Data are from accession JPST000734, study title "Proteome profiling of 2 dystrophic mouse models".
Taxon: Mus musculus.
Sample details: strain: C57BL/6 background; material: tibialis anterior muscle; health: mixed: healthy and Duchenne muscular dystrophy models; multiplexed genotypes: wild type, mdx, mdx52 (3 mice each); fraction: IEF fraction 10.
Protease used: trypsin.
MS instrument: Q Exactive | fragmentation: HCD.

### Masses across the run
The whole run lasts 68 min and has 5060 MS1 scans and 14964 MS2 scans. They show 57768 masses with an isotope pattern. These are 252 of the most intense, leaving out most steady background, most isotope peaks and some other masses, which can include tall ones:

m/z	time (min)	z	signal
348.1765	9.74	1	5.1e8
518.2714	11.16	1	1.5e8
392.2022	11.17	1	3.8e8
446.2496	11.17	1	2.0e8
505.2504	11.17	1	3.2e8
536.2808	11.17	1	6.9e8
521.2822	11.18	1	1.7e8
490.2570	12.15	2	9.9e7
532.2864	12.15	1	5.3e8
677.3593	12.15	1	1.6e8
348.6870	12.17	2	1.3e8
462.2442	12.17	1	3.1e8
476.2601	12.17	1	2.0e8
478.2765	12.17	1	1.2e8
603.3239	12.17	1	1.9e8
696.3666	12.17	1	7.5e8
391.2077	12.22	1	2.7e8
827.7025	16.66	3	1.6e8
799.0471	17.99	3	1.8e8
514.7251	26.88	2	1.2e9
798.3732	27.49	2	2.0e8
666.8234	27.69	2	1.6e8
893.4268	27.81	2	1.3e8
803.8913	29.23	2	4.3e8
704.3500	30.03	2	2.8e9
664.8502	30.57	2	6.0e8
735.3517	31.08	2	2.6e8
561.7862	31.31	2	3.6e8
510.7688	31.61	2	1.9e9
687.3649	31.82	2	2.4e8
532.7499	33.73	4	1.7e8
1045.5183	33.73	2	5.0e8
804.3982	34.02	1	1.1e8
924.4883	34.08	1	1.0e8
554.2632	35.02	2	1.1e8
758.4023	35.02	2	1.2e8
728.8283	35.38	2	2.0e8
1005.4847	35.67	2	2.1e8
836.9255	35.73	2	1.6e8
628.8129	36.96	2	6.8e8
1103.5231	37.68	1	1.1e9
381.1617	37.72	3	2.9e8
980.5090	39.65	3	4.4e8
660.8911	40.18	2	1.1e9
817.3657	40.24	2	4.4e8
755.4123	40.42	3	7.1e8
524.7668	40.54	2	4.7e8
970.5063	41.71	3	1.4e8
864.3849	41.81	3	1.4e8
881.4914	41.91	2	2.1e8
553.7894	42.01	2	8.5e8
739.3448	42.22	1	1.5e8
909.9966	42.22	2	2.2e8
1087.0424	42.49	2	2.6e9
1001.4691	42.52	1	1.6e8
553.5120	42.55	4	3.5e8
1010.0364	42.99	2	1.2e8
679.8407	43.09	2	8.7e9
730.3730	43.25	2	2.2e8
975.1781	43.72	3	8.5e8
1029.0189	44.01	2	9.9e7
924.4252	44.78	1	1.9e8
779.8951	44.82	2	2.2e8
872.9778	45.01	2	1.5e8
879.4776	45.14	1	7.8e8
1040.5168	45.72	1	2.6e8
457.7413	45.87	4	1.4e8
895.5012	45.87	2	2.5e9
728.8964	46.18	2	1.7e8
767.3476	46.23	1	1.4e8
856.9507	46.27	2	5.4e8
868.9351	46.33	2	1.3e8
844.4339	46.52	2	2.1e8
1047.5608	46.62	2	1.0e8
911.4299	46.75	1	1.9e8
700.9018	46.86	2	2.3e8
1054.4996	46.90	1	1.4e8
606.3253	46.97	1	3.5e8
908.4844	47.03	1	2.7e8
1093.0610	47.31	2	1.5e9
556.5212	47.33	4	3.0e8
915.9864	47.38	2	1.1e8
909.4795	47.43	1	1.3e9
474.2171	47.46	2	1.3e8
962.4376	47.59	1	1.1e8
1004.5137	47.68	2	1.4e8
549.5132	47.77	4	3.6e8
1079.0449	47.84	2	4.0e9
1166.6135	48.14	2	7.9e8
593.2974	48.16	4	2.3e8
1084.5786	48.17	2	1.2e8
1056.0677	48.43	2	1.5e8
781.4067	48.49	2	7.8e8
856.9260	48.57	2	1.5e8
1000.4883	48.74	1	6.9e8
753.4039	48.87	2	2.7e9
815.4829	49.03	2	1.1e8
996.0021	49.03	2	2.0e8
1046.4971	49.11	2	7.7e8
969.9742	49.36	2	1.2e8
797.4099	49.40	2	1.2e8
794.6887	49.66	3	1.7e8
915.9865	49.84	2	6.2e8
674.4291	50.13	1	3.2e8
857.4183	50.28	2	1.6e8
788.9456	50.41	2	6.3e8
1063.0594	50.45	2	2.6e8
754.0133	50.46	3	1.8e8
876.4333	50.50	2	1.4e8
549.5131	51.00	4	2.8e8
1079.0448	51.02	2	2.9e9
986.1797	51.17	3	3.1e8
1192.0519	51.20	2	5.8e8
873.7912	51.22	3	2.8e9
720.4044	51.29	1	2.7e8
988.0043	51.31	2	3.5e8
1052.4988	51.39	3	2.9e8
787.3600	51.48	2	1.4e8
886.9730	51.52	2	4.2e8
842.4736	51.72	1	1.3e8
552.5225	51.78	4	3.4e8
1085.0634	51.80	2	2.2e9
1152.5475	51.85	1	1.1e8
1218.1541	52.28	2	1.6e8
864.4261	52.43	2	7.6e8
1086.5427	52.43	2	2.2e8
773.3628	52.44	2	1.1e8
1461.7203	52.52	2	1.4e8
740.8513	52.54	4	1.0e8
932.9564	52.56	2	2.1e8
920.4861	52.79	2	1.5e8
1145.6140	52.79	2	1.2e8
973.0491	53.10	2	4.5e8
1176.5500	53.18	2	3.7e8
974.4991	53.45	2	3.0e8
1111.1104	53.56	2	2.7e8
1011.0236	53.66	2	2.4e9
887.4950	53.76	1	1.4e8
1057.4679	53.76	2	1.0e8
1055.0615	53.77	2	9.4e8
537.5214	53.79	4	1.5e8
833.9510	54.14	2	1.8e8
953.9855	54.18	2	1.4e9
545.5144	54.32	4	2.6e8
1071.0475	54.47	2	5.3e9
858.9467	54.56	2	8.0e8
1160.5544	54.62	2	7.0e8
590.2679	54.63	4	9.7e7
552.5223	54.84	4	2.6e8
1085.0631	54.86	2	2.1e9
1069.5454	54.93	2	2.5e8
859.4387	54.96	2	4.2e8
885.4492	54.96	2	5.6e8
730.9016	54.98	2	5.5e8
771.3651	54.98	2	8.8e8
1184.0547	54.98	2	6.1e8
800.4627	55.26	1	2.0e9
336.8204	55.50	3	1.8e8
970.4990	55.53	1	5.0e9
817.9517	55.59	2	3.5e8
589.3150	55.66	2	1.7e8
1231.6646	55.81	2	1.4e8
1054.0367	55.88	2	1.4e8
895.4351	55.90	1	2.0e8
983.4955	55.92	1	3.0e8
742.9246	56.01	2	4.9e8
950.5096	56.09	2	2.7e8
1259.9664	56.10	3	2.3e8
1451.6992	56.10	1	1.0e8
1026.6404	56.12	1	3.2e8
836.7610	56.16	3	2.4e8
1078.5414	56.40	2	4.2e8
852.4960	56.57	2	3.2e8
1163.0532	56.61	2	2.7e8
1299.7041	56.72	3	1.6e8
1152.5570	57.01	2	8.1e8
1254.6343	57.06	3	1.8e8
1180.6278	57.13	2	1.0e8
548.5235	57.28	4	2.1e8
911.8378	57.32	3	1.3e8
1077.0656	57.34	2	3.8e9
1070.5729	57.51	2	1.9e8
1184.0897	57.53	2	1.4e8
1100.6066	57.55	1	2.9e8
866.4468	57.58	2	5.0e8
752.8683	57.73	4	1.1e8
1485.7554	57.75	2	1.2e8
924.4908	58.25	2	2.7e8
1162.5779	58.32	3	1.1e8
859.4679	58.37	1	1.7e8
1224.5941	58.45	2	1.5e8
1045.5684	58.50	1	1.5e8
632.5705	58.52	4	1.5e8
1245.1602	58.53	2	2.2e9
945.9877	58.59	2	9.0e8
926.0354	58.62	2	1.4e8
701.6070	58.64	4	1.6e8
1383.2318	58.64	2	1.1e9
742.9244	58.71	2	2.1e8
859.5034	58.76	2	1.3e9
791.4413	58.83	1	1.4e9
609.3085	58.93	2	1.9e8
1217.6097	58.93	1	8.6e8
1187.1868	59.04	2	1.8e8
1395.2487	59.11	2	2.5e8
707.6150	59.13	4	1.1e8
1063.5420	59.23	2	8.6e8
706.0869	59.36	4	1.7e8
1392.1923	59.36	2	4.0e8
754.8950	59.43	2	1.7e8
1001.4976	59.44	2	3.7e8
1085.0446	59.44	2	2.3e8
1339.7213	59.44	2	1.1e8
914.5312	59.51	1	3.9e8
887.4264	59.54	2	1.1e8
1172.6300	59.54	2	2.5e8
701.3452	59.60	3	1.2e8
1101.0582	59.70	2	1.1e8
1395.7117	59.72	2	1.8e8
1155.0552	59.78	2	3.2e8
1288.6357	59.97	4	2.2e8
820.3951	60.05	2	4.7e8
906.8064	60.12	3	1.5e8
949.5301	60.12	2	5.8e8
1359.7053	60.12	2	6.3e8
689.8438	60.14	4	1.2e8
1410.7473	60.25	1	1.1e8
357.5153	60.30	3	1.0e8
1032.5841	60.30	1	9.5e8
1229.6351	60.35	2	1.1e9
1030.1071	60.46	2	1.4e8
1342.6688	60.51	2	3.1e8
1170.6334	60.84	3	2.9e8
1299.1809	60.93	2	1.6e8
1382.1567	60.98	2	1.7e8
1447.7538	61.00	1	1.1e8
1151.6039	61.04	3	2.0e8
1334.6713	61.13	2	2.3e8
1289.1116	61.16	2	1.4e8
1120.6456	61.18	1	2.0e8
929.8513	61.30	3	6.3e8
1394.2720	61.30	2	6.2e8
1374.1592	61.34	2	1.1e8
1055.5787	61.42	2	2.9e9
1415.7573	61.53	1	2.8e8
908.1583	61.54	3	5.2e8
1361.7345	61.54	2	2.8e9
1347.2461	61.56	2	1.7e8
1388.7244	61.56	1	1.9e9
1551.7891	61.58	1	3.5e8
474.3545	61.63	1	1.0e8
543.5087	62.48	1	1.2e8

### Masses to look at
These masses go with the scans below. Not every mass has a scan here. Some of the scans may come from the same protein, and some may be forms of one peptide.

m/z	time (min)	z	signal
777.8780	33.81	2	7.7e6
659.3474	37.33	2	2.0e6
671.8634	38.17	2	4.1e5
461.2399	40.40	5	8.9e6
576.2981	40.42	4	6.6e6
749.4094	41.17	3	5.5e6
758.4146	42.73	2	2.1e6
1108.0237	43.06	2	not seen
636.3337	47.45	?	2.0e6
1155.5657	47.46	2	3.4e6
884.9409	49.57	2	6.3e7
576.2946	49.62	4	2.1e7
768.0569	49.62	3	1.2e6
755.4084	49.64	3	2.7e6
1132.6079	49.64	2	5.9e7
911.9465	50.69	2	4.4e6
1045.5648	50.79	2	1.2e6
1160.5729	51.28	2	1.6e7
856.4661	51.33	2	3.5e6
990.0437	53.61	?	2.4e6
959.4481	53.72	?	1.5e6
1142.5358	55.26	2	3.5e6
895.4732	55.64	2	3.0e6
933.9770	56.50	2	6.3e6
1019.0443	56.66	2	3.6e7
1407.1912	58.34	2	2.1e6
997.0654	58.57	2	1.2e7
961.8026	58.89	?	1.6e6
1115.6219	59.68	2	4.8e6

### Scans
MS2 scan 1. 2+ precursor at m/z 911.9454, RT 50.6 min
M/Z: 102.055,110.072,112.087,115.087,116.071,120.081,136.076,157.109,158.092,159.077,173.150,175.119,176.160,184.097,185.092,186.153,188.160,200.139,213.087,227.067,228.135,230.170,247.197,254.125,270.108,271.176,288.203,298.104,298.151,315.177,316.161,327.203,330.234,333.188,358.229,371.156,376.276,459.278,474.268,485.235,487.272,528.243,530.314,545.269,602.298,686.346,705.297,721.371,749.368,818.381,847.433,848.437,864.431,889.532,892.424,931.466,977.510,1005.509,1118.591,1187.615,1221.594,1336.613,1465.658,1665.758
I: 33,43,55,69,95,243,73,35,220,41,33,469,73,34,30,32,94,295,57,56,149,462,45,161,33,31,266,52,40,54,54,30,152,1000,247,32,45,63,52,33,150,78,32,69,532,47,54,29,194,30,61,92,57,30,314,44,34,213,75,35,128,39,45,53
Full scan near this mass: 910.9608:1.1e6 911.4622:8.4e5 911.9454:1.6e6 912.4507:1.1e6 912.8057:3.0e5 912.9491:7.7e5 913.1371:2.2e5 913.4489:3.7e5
Top hit: [TMT6plex]-QEDFE[Methyl]LLC[Carbamidomethyl]PDGTR
Reliability: 90%
Other candidates: none found
Fragment assignments: 175.119: y1 | 333.188: y3 | 545.269: y5 | 705.297: y6 | 818.381: y7 | 931.466: y8 | 1221.594: y10 | 1336.613: y11 | 1465.658: y12 | 358.229: b1 | 487.272: b2 | 602.298: b3 | 749.368: b4 | 892.424: b5 | 1005.509: b6 | 1118.591: b7 | 157.109: y1-H2O | 158.092: y1-NH3 | 315.177: y3-H2O | 316.161: y3-NH3 | 528.243: y5-NH3 | 330.234: a1 | 459.278: a2 | 721.371: a4 | 864.431: a5 | 977.510: a6 | 159.077: int. GT | 185.092: int. PD-CO | 213.087: int. PD | 270.108: int. PDG | 371.156: int. PDGT | 102.055: immonium E | 112.087: immonium R-NH3 | 120.081: immonium F | 230.170: intact tag

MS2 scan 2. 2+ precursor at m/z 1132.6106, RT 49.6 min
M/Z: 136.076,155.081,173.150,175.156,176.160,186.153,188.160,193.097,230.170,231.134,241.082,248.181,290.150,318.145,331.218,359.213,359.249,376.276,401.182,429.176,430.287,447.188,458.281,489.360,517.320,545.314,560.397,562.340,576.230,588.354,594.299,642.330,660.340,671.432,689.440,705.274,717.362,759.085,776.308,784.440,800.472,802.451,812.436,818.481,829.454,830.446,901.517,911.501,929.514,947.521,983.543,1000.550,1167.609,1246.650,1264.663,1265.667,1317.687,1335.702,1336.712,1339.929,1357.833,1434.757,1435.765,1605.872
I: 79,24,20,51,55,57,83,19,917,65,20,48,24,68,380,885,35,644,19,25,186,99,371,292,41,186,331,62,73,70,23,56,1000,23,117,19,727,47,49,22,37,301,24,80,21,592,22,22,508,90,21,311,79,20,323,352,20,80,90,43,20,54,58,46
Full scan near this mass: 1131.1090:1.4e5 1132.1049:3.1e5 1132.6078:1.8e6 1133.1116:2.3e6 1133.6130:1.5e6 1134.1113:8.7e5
Top hit: [TMT6plex]-EVSDGIVAPGYEEEALK[TMT6plex]
Reliability: 99%
Other candidates: none found
Fragment assignments: 376.276: y1 | 489.360: y2 | 560.397: y3 | 689.440: y4 | 818.481: y5 | 947.521: y6 | 1167.609: y8 | 1264.663: y9 | 1335.702: y10 | 1434.757: y11 | 359.213: b1 | 458.281: b2 | 545.314: b3 | 660.340: b4 | 717.362: b5 | 830.446: b6 | 929.514: b7 | 1000.550: b8 | 1317.687: b11 | 359.249: y1-NH3 | 671.432: y4-H2O | 800.472: y5-H2O | 1246.650: y9-H2O | 642.330: b4-H2O | 812.436: b6-H2O | 911.501: b7-H2O | 331.218: a1 | 430.287: a2 | 517.320: a3 | 802.451: a6 | 901.517: a7 | 155.081: int. PG | 318.145: int. PGY | 447.188: int. PGYE | 576.230: int. PGYEE | 705.274: int. PGYEEE | 136.076: immonium Y | 230.170: intact tag | 1265.667: y9 isotope | 1336.712: y10 isotope | 1435.765: y11 isotope

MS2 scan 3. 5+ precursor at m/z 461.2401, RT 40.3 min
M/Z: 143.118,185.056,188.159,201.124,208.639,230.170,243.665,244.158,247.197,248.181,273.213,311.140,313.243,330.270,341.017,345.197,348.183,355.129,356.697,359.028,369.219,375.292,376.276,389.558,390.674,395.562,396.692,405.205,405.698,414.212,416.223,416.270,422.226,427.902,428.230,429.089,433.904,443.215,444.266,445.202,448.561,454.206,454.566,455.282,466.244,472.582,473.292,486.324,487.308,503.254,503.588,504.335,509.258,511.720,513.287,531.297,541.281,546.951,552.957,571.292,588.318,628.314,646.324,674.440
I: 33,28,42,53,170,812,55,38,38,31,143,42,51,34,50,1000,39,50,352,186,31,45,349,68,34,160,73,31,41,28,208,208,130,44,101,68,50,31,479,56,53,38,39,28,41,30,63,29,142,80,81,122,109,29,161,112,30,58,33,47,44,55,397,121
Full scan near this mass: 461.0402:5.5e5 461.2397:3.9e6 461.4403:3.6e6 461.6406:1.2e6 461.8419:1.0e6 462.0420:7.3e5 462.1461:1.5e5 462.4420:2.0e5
Top hit: [TMT6plex]-DVSDIEDDK[TMT6plex]DGIQK[TMT6plex] with a calcium ion in place of two protons (+37.947 Da); the site is not settled
Reliability: 90%
Other candidates: none found
Fragment assignments: 376.276: y1 | 504.335: y2 | 674.440: y4 | 414.212: y5 2+ | 395.562: y6 3+ | 433.904: y7 3+ | 552.957: y10 3+ | 345.197: b1 | 444.266: b2 | 531.297: b3 | 646.324: b4 | 486.324: y2-H2O | 487.308: y2-NH3 | 244.158: y2-NH3 2+ | 405.205: y5-H2O 2+ | 405.698: y5-NH3 2+ | 513.287: b3-H2O | 628.314: b4-H2O | 416.270: a2 | 473.292: int. DK[TMT6plex] | 588.318: int. DDK[TMT6plex] | 230.170: intact tag

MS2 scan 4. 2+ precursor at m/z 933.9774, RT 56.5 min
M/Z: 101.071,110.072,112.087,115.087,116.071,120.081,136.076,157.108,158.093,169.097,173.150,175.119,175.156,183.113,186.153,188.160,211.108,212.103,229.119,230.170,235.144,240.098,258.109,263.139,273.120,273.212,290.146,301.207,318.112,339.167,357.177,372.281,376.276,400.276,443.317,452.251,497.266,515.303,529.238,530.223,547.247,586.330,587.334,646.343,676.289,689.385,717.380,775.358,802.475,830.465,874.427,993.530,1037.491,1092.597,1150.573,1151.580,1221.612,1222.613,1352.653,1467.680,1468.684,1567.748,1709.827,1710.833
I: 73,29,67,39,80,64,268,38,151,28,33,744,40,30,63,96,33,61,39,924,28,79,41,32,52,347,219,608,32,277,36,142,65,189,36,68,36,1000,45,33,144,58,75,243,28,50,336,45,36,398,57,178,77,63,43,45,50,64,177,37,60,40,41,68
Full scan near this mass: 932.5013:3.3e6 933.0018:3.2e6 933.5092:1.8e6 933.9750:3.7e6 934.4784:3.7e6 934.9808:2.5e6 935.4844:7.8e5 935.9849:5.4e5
Top hit: [TMT6plex]-AVDMALYVVEQEDR
Reliability: 99%
Other candidates: none found
Fragment assignments: 175.119: y1 | 290.146: y2 | 547.247: y4 | 676.289: y5 | 775.358: y6 | 874.427: y7 | 1037.491: y8 | 1150.573: y9 | 1221.612: y10 | 1352.653: y11 | 1467.680: y12 | 301.207: b1 | 400.276: b2 | 515.303: b3 | 646.343: b4 | 717.380: b5 | 830.465: b6 | 993.530: b7 | 1092.597: b8 | 157.108: y1-H2O | 158.093: y1-NH3 | 273.120: y2-NH3 | 529.238: y4-H2O | 530.223: y4-NH3 | 273.212: a1 | 372.281: a2 | 689.385: a5 | 802.475: a6 | 211.108: int. VE-H2O | 229.119: int. VE | 235.144: int. YV-CO | 240.098: int. EQ-H2O | 258.109: int. EQ | 263.139: int. YV | 318.112: int. DMA | 339.167: int. VEQ-H2O | 357.177: int. VEQ | 101.071: immonium Q | 112.087: immonium R-NH3 | 136.076: immonium Y | 230.170: intact tag | 1151.580: y9 isotope | 1222.613: y10 isotope | 1468.684: y12 isotope

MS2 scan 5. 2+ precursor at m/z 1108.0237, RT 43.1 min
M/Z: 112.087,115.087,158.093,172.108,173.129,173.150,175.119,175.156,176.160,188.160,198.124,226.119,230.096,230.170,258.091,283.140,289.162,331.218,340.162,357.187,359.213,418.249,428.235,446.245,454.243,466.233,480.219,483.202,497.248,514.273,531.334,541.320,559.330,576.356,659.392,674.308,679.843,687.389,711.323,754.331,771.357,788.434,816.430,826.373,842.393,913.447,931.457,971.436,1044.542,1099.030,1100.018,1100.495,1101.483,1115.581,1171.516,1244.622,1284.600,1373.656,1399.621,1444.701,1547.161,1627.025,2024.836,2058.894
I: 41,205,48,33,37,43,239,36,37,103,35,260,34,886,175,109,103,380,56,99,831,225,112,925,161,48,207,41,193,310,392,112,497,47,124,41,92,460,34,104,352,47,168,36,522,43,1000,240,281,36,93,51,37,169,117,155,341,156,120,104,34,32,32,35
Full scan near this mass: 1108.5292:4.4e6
Top hit: [TMT6plex]-ESIQEDLAEEAPC[Carbamidomethyl]PQGGR
Reliability: 90%
Other candidates: none found
Fragment assignments: 175.119: y1 | 289.162: y3 | 514.273: y5 | 674.308: y6 | 771.357: y7 | 842.393: y8 | 971.436: y9 | 1171.516: y11 | 1284.600: y12 | 1399.621: y13 | 359.213: b1 | 446.245: b2 | 559.330: b3 | 687.389: b4 | 816.430: b5 | 931.457: b6 | 1044.542: b7 | 1115.581: b8 | 1244.622: b9 | 1373.656: b10 | 1444.701: b11 | 158.093: y1-NH3 | 497.248: y5-NH3 | 754.331: y7-NH3 | 428.235: b2-H2O | 541.320: b3-H2O | 913.447: b6-H2O | 331.218: a1 | 418.249: a2 | 531.334: a3 | 659.392: a4 | 788.434: a5 | 1099.030: precursor-H2O 2+ | 198.124: int. PQ-CO | 226.119: int. PQ | 230.096: int. PC[Carbamidomethyl]-CO | 258.091: int. PC[Carbamidomethyl] | 283.140: int. PQG | 340.162: int. PQGG | 483.202: int. PC[Carbamidomethyl]PQ | 112.087: immonium R-NH3 | 230.170: intact tag

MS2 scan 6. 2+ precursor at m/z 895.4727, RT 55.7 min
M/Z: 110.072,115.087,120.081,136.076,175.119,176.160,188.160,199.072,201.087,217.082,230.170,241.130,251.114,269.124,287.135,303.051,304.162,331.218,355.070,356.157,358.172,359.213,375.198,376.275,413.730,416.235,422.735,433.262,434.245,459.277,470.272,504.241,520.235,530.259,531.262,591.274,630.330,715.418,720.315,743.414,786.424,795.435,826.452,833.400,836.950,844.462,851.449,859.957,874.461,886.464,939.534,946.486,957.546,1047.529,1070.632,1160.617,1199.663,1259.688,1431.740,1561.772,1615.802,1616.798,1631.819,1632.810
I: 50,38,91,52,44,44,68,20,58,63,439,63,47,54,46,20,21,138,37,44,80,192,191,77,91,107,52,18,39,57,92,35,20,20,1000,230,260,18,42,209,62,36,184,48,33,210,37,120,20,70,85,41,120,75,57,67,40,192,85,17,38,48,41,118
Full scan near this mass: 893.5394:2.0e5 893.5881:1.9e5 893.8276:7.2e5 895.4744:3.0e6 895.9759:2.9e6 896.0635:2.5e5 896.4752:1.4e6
Top hit: [TMT6plex]-EGDVLTLLESEREA
Reliability: 99%
Other candidates: none found
Fragment assignments: 375.198: y3 | 504.241: y4 | 591.274: y5 | 720.315: y6 | 833.400: y7 | 946.486: y8 | 1047.529: y9 | 1160.617: y10 | 1259.688: y11 | 1431.740: y13 | 359.213: b1 | 416.235: b2 | 531.262: b3 | 630.330: b4 | 743.414: b5 | 844.462: b6 | 957.546: b7 | 1070.632: b8 | 1199.663: b9 | 786.424: b12 2+ | 201.087: y2-H2O | 358.172: y3-NH3 | 826.452: b6-H2O | 939.534: b7-H2O | 331.218: a1 | 715.418: a5 | 886.464: precursor-H2O 2+ | 199.072: int. ES-H2O | 217.082: int. ES | 230.170: intact tag

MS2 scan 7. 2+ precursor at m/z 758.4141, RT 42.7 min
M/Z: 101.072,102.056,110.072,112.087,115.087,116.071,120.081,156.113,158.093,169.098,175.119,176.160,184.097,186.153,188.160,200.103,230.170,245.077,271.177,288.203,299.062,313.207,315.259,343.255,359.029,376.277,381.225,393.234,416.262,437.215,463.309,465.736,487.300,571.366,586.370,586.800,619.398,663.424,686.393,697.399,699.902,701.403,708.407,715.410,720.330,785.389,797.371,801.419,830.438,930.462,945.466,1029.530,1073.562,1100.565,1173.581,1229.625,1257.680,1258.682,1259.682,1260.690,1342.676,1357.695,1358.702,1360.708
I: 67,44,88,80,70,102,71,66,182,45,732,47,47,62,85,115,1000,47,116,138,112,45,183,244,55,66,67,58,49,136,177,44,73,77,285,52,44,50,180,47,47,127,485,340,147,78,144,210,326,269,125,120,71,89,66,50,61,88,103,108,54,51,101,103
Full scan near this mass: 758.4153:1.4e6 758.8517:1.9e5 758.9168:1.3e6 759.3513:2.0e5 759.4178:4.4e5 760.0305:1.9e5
Top hit: [TMT6plex]-LK[Succinyl]DDEVAQLR
Reliability: 90%
Other candidates: none found
Fragment assignments: 175.119: y1 | 288.203: y2 | 416.262: y3 | 487.300: y4 | 586.370: y5 | 715.410: y6 | 830.438: y7 | 945.466: y8 | 1173.581: y9 | 343.255: b1 | 571.366: b2 | 686.393: b3 | 801.419: b4 | 930.462: b5 | 465.736: b5 2+ | 1029.530: b6 | 1100.565: b7 | 158.093: y1-NH3 | 271.177: y2-NH3 | 697.399: y6-H2O | 315.259: a1 | 200.103: int. AQ | 245.077: int. DE | 101.072: immonium Q | 102.056: immonium E | 112.087: immonium R-NH3 | 230.170: intact tag

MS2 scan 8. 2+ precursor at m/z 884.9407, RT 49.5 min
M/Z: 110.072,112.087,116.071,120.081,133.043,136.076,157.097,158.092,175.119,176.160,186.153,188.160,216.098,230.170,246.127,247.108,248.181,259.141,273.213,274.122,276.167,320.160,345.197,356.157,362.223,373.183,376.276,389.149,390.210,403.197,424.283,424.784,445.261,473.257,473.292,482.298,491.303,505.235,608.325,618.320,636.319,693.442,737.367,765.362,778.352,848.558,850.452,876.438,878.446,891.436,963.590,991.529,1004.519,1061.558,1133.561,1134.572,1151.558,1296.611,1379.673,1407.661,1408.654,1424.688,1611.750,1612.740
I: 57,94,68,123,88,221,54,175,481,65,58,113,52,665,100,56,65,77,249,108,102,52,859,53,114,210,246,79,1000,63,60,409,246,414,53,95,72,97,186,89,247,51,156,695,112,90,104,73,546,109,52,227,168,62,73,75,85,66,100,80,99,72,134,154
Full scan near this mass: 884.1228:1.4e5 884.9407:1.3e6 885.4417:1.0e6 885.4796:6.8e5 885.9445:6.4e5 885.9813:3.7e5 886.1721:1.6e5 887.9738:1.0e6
Top hit: [TMT6plex]-DQYELLC[Carbamidomethyl]LDNTR
Reliability: 99%
Other candidates: none found
Fragment assignments: 175.119: y1 | 276.167: y2 | 390.210: y3 | 505.235: y4 | 618.320: y5 | 778.352: y6 | 891.436: y7 | 1004.519: y8 | 1133.561: y9 | 1424.688: y11 | 345.197: b1 | 473.257: b2 | 636.319: b3 | 765.362: b4 | 878.446: b5 | 991.529: b6 | 1151.558: b7 | 1379.673: b9 | 158.092: y1-NH3 | 259.141: y2-NH3 | 373.183: y3-NH3 | 1407.661: y11-NH3 | 445.261: a2 | 608.325: a3 | 737.367: a4 | 850.452: a5 | 216.098: int. NT | 246.127: int. LC[Carbamidomethyl]-CO | 274.122: int. LC[Carbamidomethyl] | 389.149: int. C[Carbamidomethyl]LD | 112.087: immonium R-NH3 | 133.043: immonium C(cam) | 136.076: immonium Y | 230.170: intact tag | 1134.572: y9 isotope | 1408.654: y11-NH3 isotope

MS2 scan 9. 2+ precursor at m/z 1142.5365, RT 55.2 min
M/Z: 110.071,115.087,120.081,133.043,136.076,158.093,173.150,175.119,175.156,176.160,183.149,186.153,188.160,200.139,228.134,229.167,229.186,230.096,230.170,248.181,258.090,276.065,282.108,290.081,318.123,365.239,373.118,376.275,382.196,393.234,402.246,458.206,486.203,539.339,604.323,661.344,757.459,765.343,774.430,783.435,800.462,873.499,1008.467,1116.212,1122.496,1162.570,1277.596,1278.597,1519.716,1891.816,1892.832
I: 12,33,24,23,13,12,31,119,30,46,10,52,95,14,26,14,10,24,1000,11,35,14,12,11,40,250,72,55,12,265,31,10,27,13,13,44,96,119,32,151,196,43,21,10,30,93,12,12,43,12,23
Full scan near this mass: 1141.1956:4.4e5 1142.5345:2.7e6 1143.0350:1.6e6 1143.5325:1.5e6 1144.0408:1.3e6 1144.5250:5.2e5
Top hit: [TMT6plex]-YPC[Carbamidomethyl]DLEDC[Carbamidomethyl]EVLGGLVC[Carbamidomethyl]R
Reliability: 99%
Other candidates: none found
Fragment assignments: 175.119: y1 | 604.323: y5 | 661.344: y6 | 774.430: y7 | 873.499: y8 | 1162.570: y10 | 1277.596: y11 | 1519.716: y13 | 393.234: b1 | 765.343: b4 | 1122.496: b7 | 158.093: y1-NH3 | 318.123: y2-NH3 | 365.239: a1 | 228.134: int. LGG | 373.118: int. PC[Carbamidomethyl]D | 486.203: int. PC[Carbamidomethyl]DL | 133.043: immonium C(cam) | 136.076: immonium Y | 230.170: intact tag | 1278.597: y11 isotope

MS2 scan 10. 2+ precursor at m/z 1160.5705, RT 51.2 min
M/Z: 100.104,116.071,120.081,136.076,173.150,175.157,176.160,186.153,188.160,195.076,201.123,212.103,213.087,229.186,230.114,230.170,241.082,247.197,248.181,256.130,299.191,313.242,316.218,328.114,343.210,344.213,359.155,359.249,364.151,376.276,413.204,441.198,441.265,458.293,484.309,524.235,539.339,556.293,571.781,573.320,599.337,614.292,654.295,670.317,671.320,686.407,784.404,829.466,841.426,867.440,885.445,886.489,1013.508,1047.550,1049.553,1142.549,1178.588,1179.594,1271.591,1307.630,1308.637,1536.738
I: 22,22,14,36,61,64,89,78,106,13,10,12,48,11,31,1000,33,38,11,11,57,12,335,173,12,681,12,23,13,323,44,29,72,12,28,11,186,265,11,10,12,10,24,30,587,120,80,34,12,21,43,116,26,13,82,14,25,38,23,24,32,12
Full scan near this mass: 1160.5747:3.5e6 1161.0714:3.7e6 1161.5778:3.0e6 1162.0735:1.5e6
Top hit: [TMT6plex]-NPDDITQEEYGE[Methyl]FYK[TMT6plex]
Reliability: 90%
Other candidates: none found
Fragment assignments: 376.276: y1 | 539.339: y2 | 686.407: y3 | 829.466: y4 | 886.489: y5 | 1049.553: y6 | 1178.588: y7 | 1307.630: y8 | 1536.738: y10 | 344.213: b1 | 441.265: b2 | 556.293: b3 | 671.320: b4 | 784.404: b5 | 885.445: b6 | 1013.508: b7 | 1142.549: b8 | 1271.591: b9 | 359.249: y1-NH3 | 654.295: b4-NH3 | 867.440: b6-H2O | 316.218: a1 | 212.103: int. TQ-H2O | 213.087: int. PD | 230.114: int. TQ | 328.114: int. PDD | 359.155: int. TQE | 364.151: int. YGE[Methyl] | 441.198: int. PDDI | 120.081: immonium F | 136.076: immonium Y | 230.170: intact tag | 1308.637: y8 isotope

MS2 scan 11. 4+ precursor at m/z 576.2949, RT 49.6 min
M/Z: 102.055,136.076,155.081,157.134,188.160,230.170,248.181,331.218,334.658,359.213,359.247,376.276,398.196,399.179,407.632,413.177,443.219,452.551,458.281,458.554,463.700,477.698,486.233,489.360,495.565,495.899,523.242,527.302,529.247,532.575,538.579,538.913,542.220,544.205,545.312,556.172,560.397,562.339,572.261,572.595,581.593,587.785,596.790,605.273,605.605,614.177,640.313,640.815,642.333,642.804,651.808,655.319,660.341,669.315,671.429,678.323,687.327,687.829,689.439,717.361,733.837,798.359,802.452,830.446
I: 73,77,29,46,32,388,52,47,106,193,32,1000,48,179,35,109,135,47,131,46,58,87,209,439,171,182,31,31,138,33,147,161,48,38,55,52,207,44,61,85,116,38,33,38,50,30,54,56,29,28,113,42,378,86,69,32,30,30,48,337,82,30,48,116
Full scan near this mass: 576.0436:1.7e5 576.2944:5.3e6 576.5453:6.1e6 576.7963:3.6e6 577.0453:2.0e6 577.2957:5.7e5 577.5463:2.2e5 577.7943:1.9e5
Relative to scan 2, the neutral mass is about 37.94 Da heavier. Shared peaks include scan 2's b3, b4, b5, b6, y1, y2, y3 and y4.
Top hit: [TMT6plex]-EVSDGIVAPGYEEEALK[TMT6plex] with a calcium ion in place of two protons (+37.947 Da); the site is not settled
Reliability: 90%
Other candidates: none found
Fragment assignments: 376.276: y1 | 489.360: y2 | 560.397: y3 | 689.439: y4 | 651.808: y9 2+ | 687.327: y10 2+ | 359.213: b1 | 458.281: b2 | 545.312: b3 | 660.341: b4 | 717.361: b5 | 830.446: b6 | 359.247: y1-NH3 | 671.429: y4-H2O | 642.804: y9-H2O 2+ | 678.323: y10-H2O 2+ | 527.302: b3-H2O | 642.333: b4-H2O | 331.218: a1 | 802.452: a6 | 155.081: int. PG | 614.177: int. PGYE[Cation:Ca]E | 102.055: immonium E | 136.076: immonium Y | 230.170: intact tag | 687.829: y10 2+ isotope

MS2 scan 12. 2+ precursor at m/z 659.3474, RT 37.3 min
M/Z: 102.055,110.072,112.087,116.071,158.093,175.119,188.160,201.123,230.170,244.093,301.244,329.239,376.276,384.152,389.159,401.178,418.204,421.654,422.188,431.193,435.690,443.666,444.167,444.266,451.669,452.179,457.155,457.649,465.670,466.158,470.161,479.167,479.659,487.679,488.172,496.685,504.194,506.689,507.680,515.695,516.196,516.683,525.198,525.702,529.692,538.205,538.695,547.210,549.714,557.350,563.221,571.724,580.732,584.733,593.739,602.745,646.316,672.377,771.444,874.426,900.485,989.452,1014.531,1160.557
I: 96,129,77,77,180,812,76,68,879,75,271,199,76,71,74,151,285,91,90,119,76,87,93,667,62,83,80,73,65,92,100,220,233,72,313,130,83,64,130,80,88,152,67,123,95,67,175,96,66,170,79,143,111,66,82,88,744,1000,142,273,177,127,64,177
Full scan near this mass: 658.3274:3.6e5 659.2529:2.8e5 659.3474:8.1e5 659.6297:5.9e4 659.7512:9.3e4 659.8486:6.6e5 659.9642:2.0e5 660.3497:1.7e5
Top hit: [TMT6plex]-VDIDVENER
Reliability: 99%
Other candidates: none found
Fragment assignments: 175.119: y1 | 418.204: y3 | 646.316: y5 | 874.426: y7 | 989.452: y8 | 329.239: b1 | 444.266: b2 | 557.350: b3 | 672.377: b4 | 771.444: b5 | 900.485: b6 | 1014.531: b7 | 158.093: y1-NH3 | 401.178: y3-NH3 | 301.244: a1 | 244.093: int. EN | 102.055: immonium E | 112.087: immonium R-NH3 | 230.170: intact tag

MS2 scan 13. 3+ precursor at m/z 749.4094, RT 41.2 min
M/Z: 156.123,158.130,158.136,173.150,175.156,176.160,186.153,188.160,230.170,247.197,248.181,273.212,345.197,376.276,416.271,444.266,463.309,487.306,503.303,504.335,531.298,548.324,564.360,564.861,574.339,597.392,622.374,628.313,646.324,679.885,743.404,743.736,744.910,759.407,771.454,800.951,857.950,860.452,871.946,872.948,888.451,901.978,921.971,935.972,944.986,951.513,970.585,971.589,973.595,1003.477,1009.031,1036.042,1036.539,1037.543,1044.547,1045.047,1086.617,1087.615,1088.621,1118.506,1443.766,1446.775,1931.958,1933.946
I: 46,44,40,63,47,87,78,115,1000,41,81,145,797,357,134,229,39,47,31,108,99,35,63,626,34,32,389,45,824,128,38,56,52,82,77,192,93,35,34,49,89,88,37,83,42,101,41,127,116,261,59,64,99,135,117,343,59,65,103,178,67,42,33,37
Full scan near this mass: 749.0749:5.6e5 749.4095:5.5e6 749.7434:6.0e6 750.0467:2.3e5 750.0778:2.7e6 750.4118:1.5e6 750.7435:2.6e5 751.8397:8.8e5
Compared with scan 3, this peptide measures about 55.96 Da lighter. The peaks in common include scan 3's b1, b2, b3, b4, y1 and y2.
Top hit: [TMT6plex]-DVSDIEDDK[TMT6plex]D[Dehydrated]GIQK[TMT6plex]
Reliability: 85%
Other candidates: none found
Fragment assignments: 376.276: y1 | 504.335: y2 | 771.454: y5 | 564.861: y6 2+ | 622.374: y7 2+ | 679.885: y8 2+ | 800.951: y10 2+ | 901.978: y12 2+ | 951.513: y13 2+ | 345.197: b1 | 444.266: b2 | 531.298: b3 | 646.324: b4 | 759.407: b5 | 888.451: b6 | 1003.477: b7 | 1118.506: b8 | 871.946: b12 2+ | 935.972: b13 2+ | 487.306: y2-NH3 | 628.313: b4-H2O | 416.271: a2 | 503.303: a3 | 860.452: a6 | 743.404: precursor-H2O 3+ | 743.736: precursor-NH3 3+ | 230.170: intact tag

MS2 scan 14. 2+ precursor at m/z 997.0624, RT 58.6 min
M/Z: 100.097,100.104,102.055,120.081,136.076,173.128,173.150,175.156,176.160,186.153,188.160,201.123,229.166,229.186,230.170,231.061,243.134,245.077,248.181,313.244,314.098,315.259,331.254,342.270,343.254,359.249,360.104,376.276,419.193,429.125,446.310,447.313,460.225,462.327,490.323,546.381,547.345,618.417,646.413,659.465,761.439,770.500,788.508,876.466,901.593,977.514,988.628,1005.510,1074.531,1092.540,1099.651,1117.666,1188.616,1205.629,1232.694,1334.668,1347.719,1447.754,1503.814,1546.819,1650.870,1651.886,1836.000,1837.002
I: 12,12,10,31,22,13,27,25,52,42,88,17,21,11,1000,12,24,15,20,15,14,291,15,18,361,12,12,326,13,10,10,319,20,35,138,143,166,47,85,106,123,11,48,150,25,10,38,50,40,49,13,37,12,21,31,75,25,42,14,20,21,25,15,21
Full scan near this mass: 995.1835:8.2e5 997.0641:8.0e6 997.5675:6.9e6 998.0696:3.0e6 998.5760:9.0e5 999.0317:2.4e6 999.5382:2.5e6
Top hit: [TMT6plex]-IFGVDDESLELVAK[TMT6plex]
Reliability: 90%
Other candidates: none found
Fragment assignments: 376.276: y1 | 447.313: y2 | 546.381: y3 | 659.465: y4 | 788.508: y5 | 901.593: y6 | 988.628: y7 | 1117.666: y8 | 1232.694: y9 | 1347.719: y10 | 1503.814: y12 | 1650.870: y13 | 343.254: b1 | 490.323: b2 | 547.345: b3 | 646.413: b4 | 761.439: b5 | 876.466: b6 | 1005.510: b7 | 1092.540: b8 | 1205.629: b9 | 1334.668: b10 | 1447.754: b11 | 1546.819: b12 | 359.249: y1-NH3 | 770.500: y5-H2O | 1099.651: y8-H2O | 1074.531: b8-H2O | 315.259: a1 | 462.327: a2 | 618.417: a4 | 977.514: a7 | 173.128: int. SL-CO | 201.123: int. SL | 231.061: int. DD | 243.134: int. LE | 245.077: int. DE | 360.104: int. DDE | 419.193: int. FGVD | 102.055: immonium E | 120.081: immonium F | 230.170: intact tag | 1651.886: y13 isotope

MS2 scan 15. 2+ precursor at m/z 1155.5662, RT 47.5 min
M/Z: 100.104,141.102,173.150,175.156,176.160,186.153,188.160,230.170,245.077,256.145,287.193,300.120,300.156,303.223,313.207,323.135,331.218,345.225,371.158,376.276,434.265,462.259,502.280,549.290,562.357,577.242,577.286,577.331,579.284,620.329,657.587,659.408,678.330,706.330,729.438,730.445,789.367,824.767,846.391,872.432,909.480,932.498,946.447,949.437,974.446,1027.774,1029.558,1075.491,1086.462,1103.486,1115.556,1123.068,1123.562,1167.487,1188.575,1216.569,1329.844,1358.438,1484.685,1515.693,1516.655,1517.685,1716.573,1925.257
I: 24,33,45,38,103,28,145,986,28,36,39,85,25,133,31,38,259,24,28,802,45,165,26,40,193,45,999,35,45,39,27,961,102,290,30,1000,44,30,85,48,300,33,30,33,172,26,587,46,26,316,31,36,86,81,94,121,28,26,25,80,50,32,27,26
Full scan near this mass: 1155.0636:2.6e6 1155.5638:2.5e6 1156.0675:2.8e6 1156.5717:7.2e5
Top hit: [TMT6plex]-TMDEM[Oxidation]GQEIPSDAPWK[TMT6plex] selected as M+1
Reliability: 99%
Other candidates: none found
Fragment assignments: 376.276: y1 | 562.357: y2 | 659.408: y3 | 730.445: y4 | 932.498: y6 | 1029.558: y7 | 331.218: b1 | 462.259: b2 | 577.286: b3 | 706.330: b4 | 1167.487: b8 | 789.367: b5-CH4SO | 846.391: b6-CH4SO | 974.446: b7-CH4SO | 1103.486: b8-CH4SO | 1216.569: b9-CH4SO | 1515.693: b12-CH4SO | 303.223: a1 | 434.265: a2 | 549.290: a3 | 678.330: a4 | 1123.068: precursor-CH4SO 2+ | 245.077: int. DE | 300.120: int. PSD | 371.158: int. PSDA | 230.170: intact tag | 1123.562: precursor-CH4SO 2+ isotope

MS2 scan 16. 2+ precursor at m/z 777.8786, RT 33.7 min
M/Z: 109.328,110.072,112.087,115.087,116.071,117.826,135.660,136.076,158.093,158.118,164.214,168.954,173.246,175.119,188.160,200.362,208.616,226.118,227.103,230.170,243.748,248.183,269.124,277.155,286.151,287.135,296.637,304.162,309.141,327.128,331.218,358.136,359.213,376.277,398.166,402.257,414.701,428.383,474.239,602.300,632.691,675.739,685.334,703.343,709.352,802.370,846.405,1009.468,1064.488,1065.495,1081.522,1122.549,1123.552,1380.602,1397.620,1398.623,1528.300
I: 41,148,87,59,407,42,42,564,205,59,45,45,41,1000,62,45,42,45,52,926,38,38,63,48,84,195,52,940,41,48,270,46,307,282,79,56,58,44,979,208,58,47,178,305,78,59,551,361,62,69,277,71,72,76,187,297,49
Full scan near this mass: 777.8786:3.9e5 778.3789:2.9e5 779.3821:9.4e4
Top hit: [TMT6plex]-EDQTE[Methyl]YLEER
Reliability: 90%
Other candidates: none found
Fragment assignments: 175.119: y1 | 304.162: y2 | 709.352: y5 | 1081.522: y8 | 359.213: b1 | 474.239: b2 | 602.300: b3 | 703.343: b4 | 846.405: b5 | 1009.468: b6 | 1122.549: b7 | 158.093: y1-NH3 | 286.151: y2-H2O | 287.135: y2-NH3 | 1064.488: y8-NH3 | 685.334: b4-H2O | 331.218: a1 | 277.155: int. YL | 112.087: immonium R-NH3 | 136.076: immonium Y | 230.170: intact tag | 1065.495: y8-NH3 isotope | 1123.552: b7 isotope

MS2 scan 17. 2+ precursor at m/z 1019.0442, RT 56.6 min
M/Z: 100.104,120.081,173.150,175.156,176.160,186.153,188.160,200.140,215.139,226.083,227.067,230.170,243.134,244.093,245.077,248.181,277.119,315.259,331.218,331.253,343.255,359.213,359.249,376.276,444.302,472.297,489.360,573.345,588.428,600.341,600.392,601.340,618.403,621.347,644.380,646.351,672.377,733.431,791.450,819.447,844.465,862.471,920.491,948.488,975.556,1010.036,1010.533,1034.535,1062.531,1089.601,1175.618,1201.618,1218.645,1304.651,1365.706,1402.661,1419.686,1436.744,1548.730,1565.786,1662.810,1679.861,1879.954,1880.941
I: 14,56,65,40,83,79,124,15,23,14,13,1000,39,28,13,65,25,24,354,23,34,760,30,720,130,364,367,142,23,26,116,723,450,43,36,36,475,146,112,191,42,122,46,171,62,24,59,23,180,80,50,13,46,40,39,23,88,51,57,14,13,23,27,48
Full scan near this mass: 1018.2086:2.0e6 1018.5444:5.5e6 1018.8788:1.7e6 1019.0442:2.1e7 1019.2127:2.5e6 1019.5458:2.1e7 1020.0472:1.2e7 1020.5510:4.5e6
Top hit: [TMT6plex]-ELQ[Deamidated]AFENIEDEIK[TMT6plex]
Reliability: 99%
Other candidates: none found
Fragment assignments: 376.276: y1 | 489.360: y2 | 618.403: y3 | 733.431: y4 | 862.471: y5 | 975.556: y6 | 1089.601: y7 | 1218.645: y8 | 1365.706: y9 | 1436.744: y10 | 1565.786: y11 | 359.213: b1 | 472.297: b2 | 601.340: b3 | 672.377: b4 | 819.447: b5 | 948.488: b6 | 1062.531: b7 | 1175.618: b8 | 1304.651: b9 | 1419.686: b10 | 1548.730: b11 | 359.249: y1-NH3 | 600.392: y3-H2O | 844.465: y5-H2O | 1201.618: y8-NH3 | 1402.661: b10-NH3 | 331.218: a1 | 444.302: a2 | 573.345: a3 | 644.380: a4 | 791.450: a5 | 920.491: a6 | 1034.535: a7 | 1010.036: precursor-H2O 2+ | 1010.533: precursor-NH3 2+ | 215.139: int. LQ[Deamidated]-CO | 226.083: int. EN-H2O | 227.067: int. ED-H2O | 243.134: int. LQ[Deamidated] | 244.093: int. EN | 245.077: int. ED | 277.119: int. FE | 120.081: immonium F | 230.170: intact tag

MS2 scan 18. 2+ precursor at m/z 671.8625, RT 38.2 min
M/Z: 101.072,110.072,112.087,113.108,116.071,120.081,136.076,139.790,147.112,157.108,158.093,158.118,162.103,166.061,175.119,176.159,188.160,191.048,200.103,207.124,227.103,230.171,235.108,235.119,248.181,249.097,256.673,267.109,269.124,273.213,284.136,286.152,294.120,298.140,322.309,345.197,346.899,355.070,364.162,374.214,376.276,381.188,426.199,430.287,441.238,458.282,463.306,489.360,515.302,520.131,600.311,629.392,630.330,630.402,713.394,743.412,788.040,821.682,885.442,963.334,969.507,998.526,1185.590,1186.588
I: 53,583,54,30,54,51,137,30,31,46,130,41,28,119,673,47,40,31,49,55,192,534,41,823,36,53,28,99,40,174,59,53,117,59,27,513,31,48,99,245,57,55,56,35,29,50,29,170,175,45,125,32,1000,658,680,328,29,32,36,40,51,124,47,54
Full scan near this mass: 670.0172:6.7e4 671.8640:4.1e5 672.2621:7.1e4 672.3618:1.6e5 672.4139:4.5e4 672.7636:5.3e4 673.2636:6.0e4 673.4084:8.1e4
Top hit: [TMT6plex]-DLGN[Deamidated]LPEAQR
Reliability: 99%
Other candidates: none found
Fragment assignments: 175.119: y1 | 374.214: y3 | 600.311: y5 | 713.394: y6 | 885.442: y8 | 998.526: y9 | 345.197: b1 | 458.282: b2 | 515.302: b3 | 630.330: b4 | 743.412: b5 | 969.507: b7 | 157.108: y1-H2O | 158.093: y1-NH3 | 286.152: y2-NH3 | 430.287: a2 | 200.103: int. AQ | 227.103: int. PE | 298.140: int. PEA | 426.199: int. PEAQ | 101.072: immonium Q | 112.087: immonium R-NH3 | 230.171: intact tag

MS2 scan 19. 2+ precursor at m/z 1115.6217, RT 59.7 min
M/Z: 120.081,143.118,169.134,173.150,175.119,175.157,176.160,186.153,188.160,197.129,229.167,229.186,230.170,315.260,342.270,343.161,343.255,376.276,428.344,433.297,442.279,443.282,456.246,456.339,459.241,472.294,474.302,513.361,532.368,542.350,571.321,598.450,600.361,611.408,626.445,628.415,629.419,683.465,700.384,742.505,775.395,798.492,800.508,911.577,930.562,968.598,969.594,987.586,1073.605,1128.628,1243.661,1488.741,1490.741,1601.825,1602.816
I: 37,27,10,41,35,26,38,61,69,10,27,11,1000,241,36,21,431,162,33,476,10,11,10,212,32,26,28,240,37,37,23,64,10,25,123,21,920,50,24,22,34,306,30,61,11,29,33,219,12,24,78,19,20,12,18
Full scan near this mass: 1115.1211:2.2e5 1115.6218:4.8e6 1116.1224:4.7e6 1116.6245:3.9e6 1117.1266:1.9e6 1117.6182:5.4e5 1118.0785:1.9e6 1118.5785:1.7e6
Top hit: [TMT6plex]-ILGLGDLGC[Carbamidomethyl]N[Deamidated]GMGIPVGK[TMT6plex]
Reliability: 99%
Other candidates: none found
Fragment assignments: 376.276: y1 | 433.297: y2 | 532.368: y3 | 629.419: y4 | 742.505: y5 | 930.562: y7 | 987.586: y8 | 343.255: b1 | 456.339: b2 | 513.361: b3 | 626.445: b4 | 683.465: b5 | 798.492: b6 | 911.577: b7 | 968.598: b8 | 1128.628: b9 | 1243.661: b10 | 1488.741: b13 | 1601.825: b14 | 611.408: y4-H2O | 315.260: a1 | 428.344: a2 | 598.450: a4 | 169.134: int. PV-CO | 197.129: int. PV | 343.161: int. GLGD | 230.170: intact tag | 969.594: b8 isotope | 1602.816: b14 isotope

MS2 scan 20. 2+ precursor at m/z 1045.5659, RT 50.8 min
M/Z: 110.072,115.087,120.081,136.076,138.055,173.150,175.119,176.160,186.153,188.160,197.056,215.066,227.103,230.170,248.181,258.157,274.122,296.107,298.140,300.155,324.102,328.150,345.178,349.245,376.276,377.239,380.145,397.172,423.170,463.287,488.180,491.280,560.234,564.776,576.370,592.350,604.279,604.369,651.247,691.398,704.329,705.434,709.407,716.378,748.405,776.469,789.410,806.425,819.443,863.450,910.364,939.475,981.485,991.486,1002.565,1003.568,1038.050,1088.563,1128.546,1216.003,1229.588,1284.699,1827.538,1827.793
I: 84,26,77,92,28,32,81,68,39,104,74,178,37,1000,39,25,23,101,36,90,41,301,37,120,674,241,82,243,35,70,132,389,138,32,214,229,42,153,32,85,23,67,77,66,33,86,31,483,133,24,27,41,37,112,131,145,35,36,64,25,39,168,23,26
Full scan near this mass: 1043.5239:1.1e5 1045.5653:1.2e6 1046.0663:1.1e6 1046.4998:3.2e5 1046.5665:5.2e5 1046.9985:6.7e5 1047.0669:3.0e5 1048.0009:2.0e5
Top hit: [TMT6plex]-FNISN[Deamidated]GGPAPEAITDK[TMT6plex]
Reliability: 99%
Other candidates: none found
Fragment assignments: 376.276: y1 | 592.350: y3 | 705.434: y4 | 776.469: y5 | 1002.565: y7 | 1284.699: y11 | 377.239: b1 | 491.280: b2 | 604.369: b3 | 691.398: b4 | 806.425: b5 | 863.450: b6 | 1088.563: b9 | 349.245: a1 | 463.287: a2 | 576.370: a3 | 227.103: int. PE | 298.140: int. APE | 120.081: immonium F | 230.170: intact tag | 1003.568: y7 isotope

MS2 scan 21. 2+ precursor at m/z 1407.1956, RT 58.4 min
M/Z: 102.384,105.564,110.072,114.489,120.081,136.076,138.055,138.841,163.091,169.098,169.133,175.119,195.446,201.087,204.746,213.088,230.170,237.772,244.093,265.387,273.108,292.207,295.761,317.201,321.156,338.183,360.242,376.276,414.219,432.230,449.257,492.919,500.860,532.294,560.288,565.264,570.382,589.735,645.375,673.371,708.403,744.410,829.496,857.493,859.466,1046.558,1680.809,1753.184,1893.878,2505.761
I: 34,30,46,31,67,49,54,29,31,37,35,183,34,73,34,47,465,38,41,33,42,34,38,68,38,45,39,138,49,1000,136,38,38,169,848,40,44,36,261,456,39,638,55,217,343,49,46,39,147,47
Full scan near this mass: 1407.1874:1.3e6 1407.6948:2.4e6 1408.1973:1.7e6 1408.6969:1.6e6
Top hit: [TMT6plex]-SDQIALPDFNAGAM[Oxidation]ENWGLVTYR
Reliability: 90%
Other candidates: none found
Fragment assignments: 175.119: y1 | 338.183: y2 | 708.403: y6 | 317.201: b1 | 432.230: b2 | 560.288: b3 | 673.371: b4 | 744.410: b5 | 857.493: b6 | 321.156: y2-NH3 | 1680.809: y15-CH4SO | 414.219: b2-H2O | 532.294: a3 | 645.375: a4 | 829.496: a6 | 213.088: int. PD | 244.093: int. DQ | 120.081: immonium F | 136.076: immonium Y | 230.170: intact tag

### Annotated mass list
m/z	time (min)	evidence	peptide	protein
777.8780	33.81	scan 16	[TMT6plex]-EDQTE[Methyl]YLEER	Hsp90ab1 (or a close relative)
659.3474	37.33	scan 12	[TMT6plex]-VDIDVENER	Interferon-gamma-inducible GTPase Ifgga4 protein (G3UWE2)
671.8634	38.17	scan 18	[TMT6plex]-DLGN[Deamidated]LPEAQR	Stbd1
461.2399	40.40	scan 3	[TMT6plex]-DVSDIEDDK[TMT6plex]DGIQK[TMT6plex] with a calcium ion in place of two protons (+37.947 Da) (unlocalised)	Hk2
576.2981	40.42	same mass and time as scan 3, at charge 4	[TMT6plex]-DVSDIEDDK[TMT6plex]DGIQK[TMT6plex] plus a calcium ion in place of two protons (+37.947 Da), site not determined	Hk2
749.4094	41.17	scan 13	[TMT6plex]-DVSDIEDDK[TMT6plex]D[Dehydrated]GIQK[TMT6plex]	Hk2
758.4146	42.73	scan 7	[TMT6plex]-LK[Succinyl]DDEVAQLR	Ldhb
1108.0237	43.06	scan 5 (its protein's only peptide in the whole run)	[TMT6plex]-ESIQEDLAEEAPC[Carbamidomethyl]PQGGR	Inppl1 (rests on one peptide)
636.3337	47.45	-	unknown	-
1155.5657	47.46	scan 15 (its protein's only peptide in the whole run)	[TMT6plex]-TMDEM[Oxidation]GQEIPSDAPWK[TMT6plex] selected as M+1	Maob (rests on one peptide)
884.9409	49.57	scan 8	[TMT6plex]-DQYELLC[Carbamidomethyl]LDNTR	Tf
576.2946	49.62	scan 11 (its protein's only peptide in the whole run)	[TMT6plex]-EVSDGIVAPGYEEEALK[TMT6plex], carrying a calcium ion in place of two protons (+37.947 Da) at an undetermined site	Atic (rests on one peptide)
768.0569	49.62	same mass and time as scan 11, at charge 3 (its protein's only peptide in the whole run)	[TMT6plex]-EVSDGIVAPGYEEEALK[TMT6plex] with a calcium ion in place of two protons (+37.947 Da) (unlocalised)	Atic (rests on one peptide)
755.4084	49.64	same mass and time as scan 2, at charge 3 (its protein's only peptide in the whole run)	[TMT6plex]-EVSDGIVAPGYEEEALK[TMT6plex]	Atic (rests on one peptide)
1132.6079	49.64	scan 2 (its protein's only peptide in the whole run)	[TMT6plex]-EVSDGIVAPGYEEEALK[TMT6plex]	Atic (rests on one peptide)
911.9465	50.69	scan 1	[TMT6plex]-QEDFE[Methyl]LLC[Carbamidomethyl]PDGTR	Tf
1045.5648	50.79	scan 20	[TMT6plex]-FNISN[Deamidated]GGPAPEAITDK[TMT6plex]	Pgm1
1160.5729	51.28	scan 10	[TMT6plex]-NPDDITQEEYGE[Methyl]FYK[TMT6plex]	Hsp90ab1
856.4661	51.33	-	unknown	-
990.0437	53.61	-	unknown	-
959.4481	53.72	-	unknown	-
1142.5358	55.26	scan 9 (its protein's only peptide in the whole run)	[TMT6plex]-YPC[Carbamidomethyl]DLEDC[Carbamidomethyl]EVLGGLVC[Carbamidomethyl]R	Frmd8 (rests on one peptide)
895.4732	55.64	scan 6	[TMT6plex]-EGDVLTLLESEREA	Rps28
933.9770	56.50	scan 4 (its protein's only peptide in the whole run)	[TMT6plex]-AVDMALYVVEQEDR	Acp6 (rests on one peptide)
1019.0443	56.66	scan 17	[TMT6plex]-ELQ[Deamidated]AFENIEDEIK[TMT6plex]	Casq1
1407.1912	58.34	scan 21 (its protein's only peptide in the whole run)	[TMT6plex]-SDQIALPDFNAGAM[Oxidation]ENWGLVTYR	Anpep (rests on one peptide)
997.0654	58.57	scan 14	[TMT6plex]-IFGVDDESLELVAK[TMT6plex]	Interferon-gamma-inducible GTPase Ifgga4 protein (G3UWE2)
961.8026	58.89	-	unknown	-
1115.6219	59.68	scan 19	[TMT6plex]-ILGLGDLGC[Carbamidomethyl]N[Deamidated]GMGIPVGK[TMT6plex]	Me1

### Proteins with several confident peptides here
- Scans 1 and 8: 2 peptides of Serotransferrin (Tf, Q921I1). These scans cover residues 240-251 and 576-588 of its 697 residues.
- Scans 10 and 16: 2 peptides of Heat shock protein HSP 90-beta (Hsp90ab1, P11499). These scans cover residues 187-196 and 292-306 of its 724 residues. 1 of the peptides could also come from a close relative.
- Scans 12 and 14: 2 peptides of Interferon-gamma-inducible GTPase Ifgga4 protein (F830016B08Rik, G3UWE2). These scans cover residues 185-193 and 319-332 of its 416 residues.